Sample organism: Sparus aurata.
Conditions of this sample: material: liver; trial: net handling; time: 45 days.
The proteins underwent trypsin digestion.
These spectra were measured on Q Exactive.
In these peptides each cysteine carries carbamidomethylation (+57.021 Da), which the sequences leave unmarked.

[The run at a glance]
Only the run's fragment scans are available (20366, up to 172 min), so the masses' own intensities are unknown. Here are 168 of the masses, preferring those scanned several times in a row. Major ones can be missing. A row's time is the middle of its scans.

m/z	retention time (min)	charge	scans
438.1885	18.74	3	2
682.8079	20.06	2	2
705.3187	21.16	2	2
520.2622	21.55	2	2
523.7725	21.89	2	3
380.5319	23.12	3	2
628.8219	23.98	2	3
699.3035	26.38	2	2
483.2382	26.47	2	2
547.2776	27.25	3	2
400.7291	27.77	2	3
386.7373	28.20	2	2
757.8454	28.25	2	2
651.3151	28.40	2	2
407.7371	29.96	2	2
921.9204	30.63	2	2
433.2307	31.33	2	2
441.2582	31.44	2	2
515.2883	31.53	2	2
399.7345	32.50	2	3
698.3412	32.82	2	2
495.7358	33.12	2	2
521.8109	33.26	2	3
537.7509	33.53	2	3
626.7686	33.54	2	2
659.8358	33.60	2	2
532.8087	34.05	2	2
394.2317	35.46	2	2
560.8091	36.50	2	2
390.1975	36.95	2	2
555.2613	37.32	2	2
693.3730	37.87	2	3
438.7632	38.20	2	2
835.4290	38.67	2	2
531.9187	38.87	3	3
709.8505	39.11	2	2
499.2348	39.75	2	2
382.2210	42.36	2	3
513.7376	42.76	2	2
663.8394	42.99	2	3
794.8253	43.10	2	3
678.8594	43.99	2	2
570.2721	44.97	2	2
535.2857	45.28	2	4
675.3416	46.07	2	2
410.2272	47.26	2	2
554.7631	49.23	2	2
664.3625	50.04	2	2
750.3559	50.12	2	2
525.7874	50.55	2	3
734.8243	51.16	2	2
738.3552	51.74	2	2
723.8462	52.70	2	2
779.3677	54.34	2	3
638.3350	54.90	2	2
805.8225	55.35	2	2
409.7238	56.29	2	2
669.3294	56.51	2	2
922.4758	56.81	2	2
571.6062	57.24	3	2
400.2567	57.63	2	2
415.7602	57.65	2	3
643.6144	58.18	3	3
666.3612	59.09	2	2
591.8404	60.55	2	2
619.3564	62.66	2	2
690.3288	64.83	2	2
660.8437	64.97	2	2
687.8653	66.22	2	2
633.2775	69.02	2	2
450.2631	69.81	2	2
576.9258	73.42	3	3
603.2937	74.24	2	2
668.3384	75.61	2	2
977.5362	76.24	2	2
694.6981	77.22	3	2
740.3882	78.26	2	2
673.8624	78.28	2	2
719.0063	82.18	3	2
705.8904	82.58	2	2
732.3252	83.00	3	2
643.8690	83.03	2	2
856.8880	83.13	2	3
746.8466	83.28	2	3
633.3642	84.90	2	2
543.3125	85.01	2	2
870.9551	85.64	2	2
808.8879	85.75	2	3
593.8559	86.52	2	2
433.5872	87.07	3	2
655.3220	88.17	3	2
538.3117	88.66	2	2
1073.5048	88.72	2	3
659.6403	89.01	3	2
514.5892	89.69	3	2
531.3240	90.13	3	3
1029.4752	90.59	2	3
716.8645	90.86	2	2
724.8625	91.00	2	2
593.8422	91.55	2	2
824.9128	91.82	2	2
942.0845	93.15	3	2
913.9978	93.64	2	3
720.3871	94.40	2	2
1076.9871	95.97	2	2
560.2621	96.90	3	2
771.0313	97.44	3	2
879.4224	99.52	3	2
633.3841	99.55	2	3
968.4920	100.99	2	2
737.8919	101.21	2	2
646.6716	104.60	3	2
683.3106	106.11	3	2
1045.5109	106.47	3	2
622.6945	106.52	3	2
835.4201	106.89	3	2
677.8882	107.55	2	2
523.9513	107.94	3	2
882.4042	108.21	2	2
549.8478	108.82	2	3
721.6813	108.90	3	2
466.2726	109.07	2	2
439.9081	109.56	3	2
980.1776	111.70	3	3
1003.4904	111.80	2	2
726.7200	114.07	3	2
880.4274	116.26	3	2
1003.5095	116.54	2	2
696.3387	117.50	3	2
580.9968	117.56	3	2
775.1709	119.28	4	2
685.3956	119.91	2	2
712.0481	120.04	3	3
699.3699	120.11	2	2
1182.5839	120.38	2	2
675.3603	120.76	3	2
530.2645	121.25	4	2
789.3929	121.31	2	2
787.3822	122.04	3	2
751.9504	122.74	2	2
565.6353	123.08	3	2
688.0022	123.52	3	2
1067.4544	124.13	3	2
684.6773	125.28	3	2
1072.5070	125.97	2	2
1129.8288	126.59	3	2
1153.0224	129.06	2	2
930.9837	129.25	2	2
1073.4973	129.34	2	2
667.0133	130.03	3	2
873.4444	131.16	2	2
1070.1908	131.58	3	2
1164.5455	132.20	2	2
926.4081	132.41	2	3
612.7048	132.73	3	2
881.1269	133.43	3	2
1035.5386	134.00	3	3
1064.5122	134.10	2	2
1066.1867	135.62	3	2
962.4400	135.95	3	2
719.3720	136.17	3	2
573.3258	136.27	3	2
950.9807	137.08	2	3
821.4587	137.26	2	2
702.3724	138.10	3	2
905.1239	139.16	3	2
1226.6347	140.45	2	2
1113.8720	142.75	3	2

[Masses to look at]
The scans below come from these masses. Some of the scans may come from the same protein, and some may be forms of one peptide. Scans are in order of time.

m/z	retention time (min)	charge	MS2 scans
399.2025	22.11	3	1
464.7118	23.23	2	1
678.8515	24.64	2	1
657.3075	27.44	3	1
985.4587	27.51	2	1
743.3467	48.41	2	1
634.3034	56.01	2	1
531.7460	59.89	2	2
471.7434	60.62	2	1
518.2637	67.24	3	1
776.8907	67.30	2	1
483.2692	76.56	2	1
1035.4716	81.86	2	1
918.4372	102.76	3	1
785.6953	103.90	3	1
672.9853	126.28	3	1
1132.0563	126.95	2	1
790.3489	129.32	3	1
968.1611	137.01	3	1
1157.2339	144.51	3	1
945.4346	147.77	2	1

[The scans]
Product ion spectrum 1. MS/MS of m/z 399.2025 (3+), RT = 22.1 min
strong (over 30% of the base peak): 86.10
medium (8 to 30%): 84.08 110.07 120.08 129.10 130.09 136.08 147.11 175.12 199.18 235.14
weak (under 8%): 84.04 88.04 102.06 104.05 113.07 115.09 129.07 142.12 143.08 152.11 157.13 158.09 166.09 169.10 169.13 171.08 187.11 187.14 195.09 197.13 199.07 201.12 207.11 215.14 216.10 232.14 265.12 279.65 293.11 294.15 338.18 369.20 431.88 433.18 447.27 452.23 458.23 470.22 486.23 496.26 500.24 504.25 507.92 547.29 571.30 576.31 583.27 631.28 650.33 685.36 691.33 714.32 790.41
Peak annotations: 86.10: immonium L/I | 136.08: immonium Y | 84.08: immonium K-NH3 | 129.10: y1-H2O | 130.09: y1-NH3 | 147.11: y1 | 691.33: y6 | 84.04: immonium E-H2O | 215.14: a2 | 102.06: immonium E | 447.27: y4 | 576.31: y5 | 790.41: y7 | 88.04: immonium D | 279.65: y5-H2O(2+)
Candidate: IEYVDESGRK
Estimated probability: 99%
Protein: Spliceosome associated factor 1, recruiter of U4/U6.U5 tri-snRNP (sart1, A0A671YAQ5)

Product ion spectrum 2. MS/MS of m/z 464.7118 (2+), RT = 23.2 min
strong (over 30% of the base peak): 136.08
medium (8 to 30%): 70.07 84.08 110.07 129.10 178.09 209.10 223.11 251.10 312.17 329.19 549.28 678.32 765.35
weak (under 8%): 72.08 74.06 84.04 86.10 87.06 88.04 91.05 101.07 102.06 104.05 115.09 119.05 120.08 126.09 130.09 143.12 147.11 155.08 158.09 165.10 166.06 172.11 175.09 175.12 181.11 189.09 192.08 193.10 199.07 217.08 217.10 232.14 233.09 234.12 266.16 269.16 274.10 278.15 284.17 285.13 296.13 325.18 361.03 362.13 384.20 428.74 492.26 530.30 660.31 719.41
Peak annotations: 136.08: immonium Y | 549.28: y5 | 223.11: a2 | 329.19: y3 | 678.32: y6 | 765.35: y7 | 312.17: y3-NH3 | 70.07: immonium P | 251.10: b2 | 175.12: y1 | 233.09: b2-H2O | 102.06: immonium E | 492.26: y4 | 84.04: immonium E-H2O | 217.08: SE internal | 232.14: y2 | 189.09: SE-CO internal | 660.31: y6-H2O | 274.10: SEG internal | 199.07: SE-H2O internal | 155.08: PG internal | 158.09: y1-NH3 | 362.13: b3-H2O
Candidate: YSEGYPGR
Estimated probability: 99%
Protein: Serine hydroxymethyltransferase (SHMT2, A0A671XUY7)

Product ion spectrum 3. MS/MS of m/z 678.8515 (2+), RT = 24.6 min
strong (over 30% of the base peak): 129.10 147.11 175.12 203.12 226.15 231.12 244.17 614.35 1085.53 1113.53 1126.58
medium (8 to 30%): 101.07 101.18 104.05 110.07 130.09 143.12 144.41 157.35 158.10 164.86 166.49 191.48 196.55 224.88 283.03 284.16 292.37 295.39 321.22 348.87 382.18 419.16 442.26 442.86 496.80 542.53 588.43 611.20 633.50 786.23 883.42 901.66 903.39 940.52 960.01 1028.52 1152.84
Peak annotations: 244.17: y2 | 203.12: a2 | 1113.53: b10 | 129.10: y1-H2O | 147.11: y1 | 1126.58: y10 | 231.12: b2 | 226.15: y2-H2O | 1085.53: a10 | 903.39: b8 | 104.05: immonium M | 940.52: y8 | 130.09: y1-NH3 | 101.07: immonium Q
Candidate: MVADDSRQPLPK
Estimated probability: 90%
Protein: Si:ch73-132f6.5 (lratb.1, A0A671UIY8)

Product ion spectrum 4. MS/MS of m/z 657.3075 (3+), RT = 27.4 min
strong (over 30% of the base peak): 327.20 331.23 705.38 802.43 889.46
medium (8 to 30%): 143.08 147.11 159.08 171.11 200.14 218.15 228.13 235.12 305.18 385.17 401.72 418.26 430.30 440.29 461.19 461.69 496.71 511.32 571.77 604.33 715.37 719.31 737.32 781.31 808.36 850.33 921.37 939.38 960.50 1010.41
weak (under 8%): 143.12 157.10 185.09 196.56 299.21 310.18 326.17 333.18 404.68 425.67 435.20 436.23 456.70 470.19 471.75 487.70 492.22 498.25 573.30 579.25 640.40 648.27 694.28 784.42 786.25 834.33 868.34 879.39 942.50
Peak annotations: 802.43: y8 | 705.38: y7 | 889.46: y9 | 235.12: PH internal | 401.72: y8(2+) | 604.33: y6 | 147.11: y1 | 939.38: b10 | 921.37: b10-H2O | 218.15: y2 | 1010.41: b11 | 960.50: y10 | 200.14: y2-H2O | 305.18: y3 | 418.26: y4 | 850.33: b9-H2O | 385.17: PTGE internal | 159.08: SA internal | 496.71: b11-H2O(2+) | 461.19: b10-H2O(2+) | 781.31: b8 | 143.08: AA internal | 435.20: PHEA internal | 579.25: PHEAGS internal | 784.42: y8-H2O | 471.75: y10-H2O(2+) | 436.23: y9-H2O(2+) | 470.19: b10(2+) | 425.67: b9-H2O(2+) | 185.09: SP internal | 868.34: b9 | 942.50: y10-H2O | 694.28: b7 | 492.22: PHEAG internal | 498.25: PTGEL internal | 157.10: SP-CO internal
Candidate: SDPHEAGSSAAASPTGELSAK
Estimated probability: 99%
Protein: Adenosylhomocysteinase like 2 (AHCYL2, A0A671W028)

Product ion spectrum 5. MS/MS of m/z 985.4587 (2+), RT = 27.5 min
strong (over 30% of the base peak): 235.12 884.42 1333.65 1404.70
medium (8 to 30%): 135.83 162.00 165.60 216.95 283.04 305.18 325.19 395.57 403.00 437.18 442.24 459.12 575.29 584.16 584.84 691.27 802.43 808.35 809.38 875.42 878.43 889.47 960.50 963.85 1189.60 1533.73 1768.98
The same neutral mass as scan 4, in a different charge state and at about the same time. Recurring here: scan 4's y3, y8, y9 and y10.
Peak annotations: 884.42: y19(2+) | 235.12: PH internal | 1404.70: y16 | 1333.65: y15 | 889.47: y9 | 875.42: y19-H2O(2+) | 1189.60: y13 | 960.50: y10 | 1533.73: y17 | 802.43: y8 | 437.18: b4 | 305.18: y3
Candidate: SDPHEAGSSAAASPTGELSAK
Estimated probability: 90%
Protein: Adenosylhomocysteinase like 2 (AHCYL2, A0A671W028)

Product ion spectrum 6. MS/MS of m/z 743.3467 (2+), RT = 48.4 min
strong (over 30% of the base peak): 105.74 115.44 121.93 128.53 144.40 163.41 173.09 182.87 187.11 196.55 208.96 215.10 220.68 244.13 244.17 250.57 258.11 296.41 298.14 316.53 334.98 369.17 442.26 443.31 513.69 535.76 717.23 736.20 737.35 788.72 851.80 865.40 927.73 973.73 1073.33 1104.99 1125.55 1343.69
Peak annotations: 187.11: a2 | 215.10: b2 | 737.35: y6 | 298.14: b3-H2O | 865.40: y7 | 244.17: y2 | 369.17: y6(2+) | 244.13: TAA internal
Candidate: DVTAAYQYSENPK
Estimated probability: 90%
Protein: Plexin b2a, tandem duplicate 1 (PLXNB2, A0A671Y1Q8)

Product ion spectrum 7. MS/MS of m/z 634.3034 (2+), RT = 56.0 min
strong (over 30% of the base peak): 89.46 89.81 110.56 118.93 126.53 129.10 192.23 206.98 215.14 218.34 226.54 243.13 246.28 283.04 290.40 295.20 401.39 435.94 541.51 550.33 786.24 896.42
Peak annotations: 243.13: b2 | 550.33: y4 | 896.42: y7 | 215.14: a2
Candidate: LEEACDIYVR
Estimated probability: 90%
Protein: N-ethylmaleimide-sensitive factor attachment protein, alpha b (NAPA, A0A671XTK1)

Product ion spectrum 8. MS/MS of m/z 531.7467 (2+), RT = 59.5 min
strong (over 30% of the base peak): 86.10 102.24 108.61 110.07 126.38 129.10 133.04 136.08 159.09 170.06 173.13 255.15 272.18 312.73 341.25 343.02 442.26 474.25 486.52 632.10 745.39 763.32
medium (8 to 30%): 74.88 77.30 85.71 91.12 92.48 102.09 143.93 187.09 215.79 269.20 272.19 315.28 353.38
Peak annotations: 159.09: immonium W | 86.10: immonium L/I | 272.18: y2 | 763.32: y6 | 474.25: y4 | 255.15: y2-NH3 | 133.04: immonium C(cam)
Candidate: WICEMAPR
Estimated probability: 90%
Protein: C-type lectin domain family 4 member M-like (LOC115566269, A0A671U7I0)

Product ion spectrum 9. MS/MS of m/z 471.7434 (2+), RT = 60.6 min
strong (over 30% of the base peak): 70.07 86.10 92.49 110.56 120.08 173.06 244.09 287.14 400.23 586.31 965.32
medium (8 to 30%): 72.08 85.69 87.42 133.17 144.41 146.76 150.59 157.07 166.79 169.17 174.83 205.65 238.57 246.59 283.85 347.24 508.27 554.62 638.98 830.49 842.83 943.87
Peak annotations: 86.10: immonium L/I | 400.23: y3 | 244.09: b3 | 173.06: b2 | 70.07: immonium P | 586.31: y4
Candidate: DGALWPQR
Estimated probability: 99%
Protein: Ubiquitin-fold modifier-conjugating enzyme 1 (UFC1, A0A671VRQ1)

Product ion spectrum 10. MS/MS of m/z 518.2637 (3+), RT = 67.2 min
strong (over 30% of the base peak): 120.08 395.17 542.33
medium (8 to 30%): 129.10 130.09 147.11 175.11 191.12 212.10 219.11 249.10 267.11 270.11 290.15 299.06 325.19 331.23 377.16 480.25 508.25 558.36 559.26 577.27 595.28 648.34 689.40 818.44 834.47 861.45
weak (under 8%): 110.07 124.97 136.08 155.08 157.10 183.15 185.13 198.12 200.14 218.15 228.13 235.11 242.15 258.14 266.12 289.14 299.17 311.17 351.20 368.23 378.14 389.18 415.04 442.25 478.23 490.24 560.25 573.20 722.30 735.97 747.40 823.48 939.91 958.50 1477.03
Peak annotations: 120.08: immonium F | 542.33: y5 | 395.17: b3 | 267.11: b2 | 270.11: PGD internal | 212.10: PN internal | 325.19: PNL internal | 689.40: y6 | 130.09: y1-NH3 | 249.10: b2-H2O | 377.16: b3-H2O | 508.25: b4 | 595.28: b5 | 577.27: b5-H2O | 147.11: y1 | 861.45: y8 | 129.10: y1-H2O | 331.23: y3 | 480.25: a4 | 958.50: y9 | 155.08: PG internal | 289.14: b5-H2O(2+) | 490.24: b4-H2O | 200.14: y2-H2O | 110.07: immonium H | 266.12: HQ internal | 218.15: y2 | 378.14: b3-NH3 | 185.13: LA internal | 228.13: NL internal | 242.15: QI internal | 299.17: NLA internal
Candidate: EHQISPGDFPNLAK
Estimated probability: 99%
Protein: EH domain-containing protein 1 (EHD1, A0A671WGY5)
Further peaks fit a co-eluting peptide: FAAVGIMAEK (2+, m/z 518.78): 219.11: b2 | 290.15: b3 | 478.23: y4 | 648.34: y6 | 747.40: y7 | 818.44: y8

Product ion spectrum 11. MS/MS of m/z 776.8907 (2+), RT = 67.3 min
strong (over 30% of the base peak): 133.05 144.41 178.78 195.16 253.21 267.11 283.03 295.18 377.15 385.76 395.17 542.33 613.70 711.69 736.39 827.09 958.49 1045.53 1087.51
The same neutral mass as scan 10, at another charge and at about the same time. Recurring here: scan 10's b2, b3, y5 and y9.
Peak annotations: 958.49: y9 | 267.11: b2 | 1045.53: y10 | 542.33: y5 | 395.17: b3 | 377.15: b3-H2O
Candidate: EHQISPGDFPNLAK
Estimated probability: 90%
Protein: EH domain-containing protein 1 (EHD1, A0A671WGY5)

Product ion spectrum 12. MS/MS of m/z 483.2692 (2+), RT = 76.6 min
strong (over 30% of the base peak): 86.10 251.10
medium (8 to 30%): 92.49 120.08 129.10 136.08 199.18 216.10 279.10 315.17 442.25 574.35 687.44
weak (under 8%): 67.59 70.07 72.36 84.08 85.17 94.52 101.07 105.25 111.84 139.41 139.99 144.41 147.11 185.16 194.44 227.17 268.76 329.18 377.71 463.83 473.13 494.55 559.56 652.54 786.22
Peak annotations: 86.10: immonium L/I | 251.10: a2 | 136.08: immonium Y | 574.35: y5 | 687.44: y6 | 315.17: SQV internal | 279.10: b2 | 216.10: SQ internal | 129.10: y1-H2O | 101.07: immonium Q | 84.08: immonium K-NH3 | 147.11: y1 | 329.18: ISQ internal
Candidate: DYISQVIK
Estimated probability: 90%
Protein: Serine hydroxymethyltransferase (SHMT2, A0A671XUY7)

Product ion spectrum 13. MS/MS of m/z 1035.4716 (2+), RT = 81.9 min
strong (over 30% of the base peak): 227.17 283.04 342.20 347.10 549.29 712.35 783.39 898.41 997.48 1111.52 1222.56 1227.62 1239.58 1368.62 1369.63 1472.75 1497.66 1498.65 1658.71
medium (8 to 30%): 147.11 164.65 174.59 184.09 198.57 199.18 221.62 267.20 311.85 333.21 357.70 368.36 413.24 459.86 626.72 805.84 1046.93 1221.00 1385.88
Peak annotations: 898.41: y8 | 1111.52: y10 | 342.20: b3 | 712.35: y6 | 549.29: y5 | 783.39: y7 | 1497.66: y13 | 227.17: b2 | 997.48: y9 | 1369.63: y12 13C | 1239.58: y11 | 1368.62: y12 | 1222.56: y11-NH3 | 347.10: DAC internal | 199.18: a2 | 413.24: b4 | 333.21: y3 | 147.11: y1
Candidate: LLDACEEQNVDAYTDSVK
Estimated probability: 99%
Protein: N-ethylmaleimide-sensitive factor attachment protein, alpha b (NAPA, A0A671XTK1)

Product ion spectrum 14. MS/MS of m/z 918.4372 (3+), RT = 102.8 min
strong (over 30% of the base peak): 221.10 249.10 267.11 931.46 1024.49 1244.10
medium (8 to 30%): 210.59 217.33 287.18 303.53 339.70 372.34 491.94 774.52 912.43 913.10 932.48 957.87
Peak annotations: 267.11: b2 | 1244.10: y21(2+) | 249.10: b2-H2O | 1024.49: y17(2+) | 931.46: y15(2+) | 912.43: prec-H2O(3+) | 287.18: y4(2+)
Candidate: EHPDVQGEPIEDLYETVNDREIR
Estimated probability: 60%
Protein: Lectin, mannose-binding, 1 (LMAN1, A0A671VHL7), if the peptide is right

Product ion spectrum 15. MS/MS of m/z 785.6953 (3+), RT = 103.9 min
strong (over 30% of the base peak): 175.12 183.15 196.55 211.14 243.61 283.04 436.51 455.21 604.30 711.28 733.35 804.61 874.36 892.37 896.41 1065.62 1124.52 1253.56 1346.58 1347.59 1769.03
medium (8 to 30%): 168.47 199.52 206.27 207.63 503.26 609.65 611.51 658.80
Peak annotations: 896.41: y7 | 733.35: y6 | 892.37: b8 | 604.30: y5 | 183.15: PI-CO internal | 455.21: PIED internal | 874.36: b8-H2O | 1253.56: y10 | 175.12: y1 | 1347.59: b12 13C | 1346.58: b12 | 1124.52: y9 | 211.14: PI internal | 503.26: y4
Candidate: EHPDVQGEPIEDLYETVNDR
Estimated probability: 90%
Protein: Lectin, mannose-binding, 1 (LMAN1, A0A671VHL7)

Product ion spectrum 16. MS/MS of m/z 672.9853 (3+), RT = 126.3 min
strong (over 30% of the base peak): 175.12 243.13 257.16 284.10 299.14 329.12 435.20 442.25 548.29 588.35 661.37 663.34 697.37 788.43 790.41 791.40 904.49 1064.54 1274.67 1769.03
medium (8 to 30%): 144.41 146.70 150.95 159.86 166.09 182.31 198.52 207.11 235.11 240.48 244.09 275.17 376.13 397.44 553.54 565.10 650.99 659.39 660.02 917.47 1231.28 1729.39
Peak annotations: 435.20: y3 | 299.14: a2 | 661.37: y5 | 790.41: y6 | 548.29: y4 | 257.16: y2-H2O | 275.17: y2
Candidate: YYGGAEMVDQIELLCQK
Estimated probability: 90%
Protein: Serine hydroxymethyltransferase (SHMT2, A0A671XUY7)

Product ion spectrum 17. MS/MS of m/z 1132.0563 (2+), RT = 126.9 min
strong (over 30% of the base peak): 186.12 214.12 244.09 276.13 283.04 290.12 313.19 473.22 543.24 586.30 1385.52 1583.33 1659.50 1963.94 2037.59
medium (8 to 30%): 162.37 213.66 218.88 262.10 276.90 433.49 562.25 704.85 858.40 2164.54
Peak annotations: 214.12: b2 | 186.12: a2 | 586.30: b5 | 244.09: y2-H2O | 276.13: FQ internal | 473.22: b4 | 313.19: b3 | 262.10: y2
Candidate: NVVCILSGGNIGKDELANFQD
Estimated probability: 90%
Protein: L-serine deaminase (srr, A0A671YXE8)

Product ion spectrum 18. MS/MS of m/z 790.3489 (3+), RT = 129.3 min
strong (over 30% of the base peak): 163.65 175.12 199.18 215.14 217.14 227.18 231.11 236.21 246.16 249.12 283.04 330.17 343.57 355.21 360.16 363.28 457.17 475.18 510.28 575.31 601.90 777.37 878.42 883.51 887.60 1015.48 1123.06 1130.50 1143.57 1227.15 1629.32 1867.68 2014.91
Peak annotations: 249.12: a2 | 777.37: y7 | 475.18: b4-H2O | 878.42: y8 | 330.17: TDL internal | 575.31: y5 | 246.16: y2 | 175.12: y1 | 1015.48: y9 | 1130.50: y10 | 360.16: b3-H2O
Candidate: EFTDLMIEMEDHTSDLSEAR
Estimated probability: 90%
Protein: Plexin b2a, tandem duplicate 1 (PLXNB2, A0A671Y1Q8)

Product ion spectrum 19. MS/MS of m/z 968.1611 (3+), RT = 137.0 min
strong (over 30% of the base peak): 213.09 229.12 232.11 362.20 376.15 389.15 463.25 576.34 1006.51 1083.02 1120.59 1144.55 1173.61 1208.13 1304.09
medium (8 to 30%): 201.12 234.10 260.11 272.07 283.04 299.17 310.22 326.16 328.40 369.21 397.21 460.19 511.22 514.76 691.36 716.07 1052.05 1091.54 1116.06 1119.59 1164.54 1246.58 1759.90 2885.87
Peak annotations: 1208.13: y22(2+) | 389.15: b3 | 229.12: b2 | 362.20: y3 | 576.34: y5 | 463.25: y4 | 1006.51: y9 | 201.12: a2 | 1116.06: y20(2+) | 1119.59: y10 | 460.19: ECVA internal | 299.17: GQI internal | 1759.90: y17 | 691.36: y6
Candidate: VECVALEWRPGSTGQILSDLDLTSQK
Estimated probability: 90%
Protein: Plexin b2a, tandem duplicate 1 (PLXNB2, A0A671Y1Q8)

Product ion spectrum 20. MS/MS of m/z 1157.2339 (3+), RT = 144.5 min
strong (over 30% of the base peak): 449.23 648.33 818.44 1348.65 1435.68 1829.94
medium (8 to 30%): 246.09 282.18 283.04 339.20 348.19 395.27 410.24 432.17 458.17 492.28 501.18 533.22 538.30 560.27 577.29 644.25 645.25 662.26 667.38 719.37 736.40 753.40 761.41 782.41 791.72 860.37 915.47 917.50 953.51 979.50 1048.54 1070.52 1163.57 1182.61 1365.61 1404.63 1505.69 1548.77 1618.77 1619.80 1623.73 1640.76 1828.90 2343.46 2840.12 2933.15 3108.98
Peak annotations: 818.44: y9 | 648.33: y7 | 449.23: y5 | 1348.65: y14 | 1435.68: y15 | 1829.94: y19 | 348.19: y4 | 1048.54: y11 | 1163.57: y12 | 917.50: y10 | 282.18: PLA internal | 1548.77: y16 | 246.09: b2 | 339.20: PIQ internal | 1640.76: b14 | 432.17: b3 | 577.29: y6 | 560.27: y6-NH3 | 761.41: y8 | 662.26: b5 | 1619.80: y17 | 860.37: b7 | 915.47: y19(2+) | 410.24: PIQA internal | 395.27: PLAL internal | 644.25: b5-H2O | 1623.73: b14-NH3 | 533.22: b4 | 538.30: PIQAQ internal
Candidate: MNWTEPTPIQAQGWPLALSGQDMVGIAQTGSGK
Estimated probability: 99%
Protein: RNA helicase (DDX5, A0A671TY49)

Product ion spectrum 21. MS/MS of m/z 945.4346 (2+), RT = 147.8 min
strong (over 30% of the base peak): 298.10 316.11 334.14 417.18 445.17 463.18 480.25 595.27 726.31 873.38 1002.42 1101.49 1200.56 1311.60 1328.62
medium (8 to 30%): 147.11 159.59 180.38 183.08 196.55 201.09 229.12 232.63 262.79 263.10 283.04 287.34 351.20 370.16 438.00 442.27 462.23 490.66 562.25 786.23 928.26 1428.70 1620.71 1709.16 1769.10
Peak annotations: 1101.49: y9 | 1328.62: y11 | 873.38: y7 | 316.11: b3 | 298.10: b3-H2O | 480.25: y4 | 1002.42: y8 | 1311.60: y11-NH3 | 1200.56: y10 | 445.17: b4-H2O | 463.18: b4 | 334.14: ADF internal | 595.27: y5 | 726.31: y6 | 562.25: b5 | 351.20: y3 | 183.08: b2-H2O | 263.10: DF internal | 462.23: y4-H2O | 201.09: b2 | 229.12: VE internal | 147.11: y1
Candidate: EADFVQVVEFMDEGFK
Estimated probability: 99%
Protein: Serine hydroxymethyltransferase (SHMT2, A0A671XUY7)

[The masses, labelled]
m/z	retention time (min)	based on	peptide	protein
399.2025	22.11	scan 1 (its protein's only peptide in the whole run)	IEYVDESGRK	sart1 (rests on one peptide)
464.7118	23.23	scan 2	YSEGYPGR	SHMT2
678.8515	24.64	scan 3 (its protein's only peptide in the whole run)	MVADDSRQPLPK	lratb.1 (rests on one peptide)
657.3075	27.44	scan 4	SDPHEAGSSAAASPTGELSAK	AHCYL2
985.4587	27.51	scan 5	SDPHEAGSSAAASPTGELSAK	AHCYL2
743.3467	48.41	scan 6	DVTAAYQYSENPK	PLXNB2
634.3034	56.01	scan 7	LEEACDIYVR	NAPA
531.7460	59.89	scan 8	WICEMAPR	C-type lectin domain family 4 member M-like (A0A671U7I0)
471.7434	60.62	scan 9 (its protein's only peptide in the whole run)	DGALWPQR	UFC1 (rests on one peptide)
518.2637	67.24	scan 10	EHQISPGDFPNLAK	EHD1
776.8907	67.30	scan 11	EHQISPGDFPNLAK	EHD1
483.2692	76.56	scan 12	DYISQVIK	SHMT2
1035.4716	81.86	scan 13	LLDACEEQNVDAYTDSVK	NAPA
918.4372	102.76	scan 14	EHPDVQGEPIEDLYETVNDREIR (uncertain)	LMAN1, if the peptide is right
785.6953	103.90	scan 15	EHPDVQGEPIEDLYETVNDR	LMAN1
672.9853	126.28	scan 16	YYGGAEMVDQIELLCQK	SHMT2
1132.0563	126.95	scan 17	NVVCILSGGNIGKDELANFQD	srr
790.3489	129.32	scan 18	EFTDLMIEMEDHTSDLSEAR	PLXNB2
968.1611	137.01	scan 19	VECVALEWRPGSTGQILSDLDLTSQK	PLXNB2
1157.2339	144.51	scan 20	MNWTEPTPIQAQGWPLALSGQDMVGIAQTGSGK	DDX5
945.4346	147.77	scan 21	EADFVQVVEFMDEGFK	SHMT2

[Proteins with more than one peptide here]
- Scans 2, 12, 16 and 21: 4 peptides of Serine hydroxymethyltransferase (SHMT2, A0A671XUY7). These scans cover residues 110-117, 119-135, 362-369 and 451-466 of its 517 residues.
- Scans 6, 18 and 19: 3 peptides of Plexin b2a, tandem duplicate 1 (PLXNB2, A0A671Y1Q8). These scans cover residues 1014-1026, 1283-1302 and 1541-1566 of its 1867 residues.
- Scans 7 and 13: 2 peptides of N-ethylmaleimide-sensitive factor attachment protein, alpha b (NAPA, A0A671XTK1). These scans cover residues 40-49 and 248-265 of its 296 residues.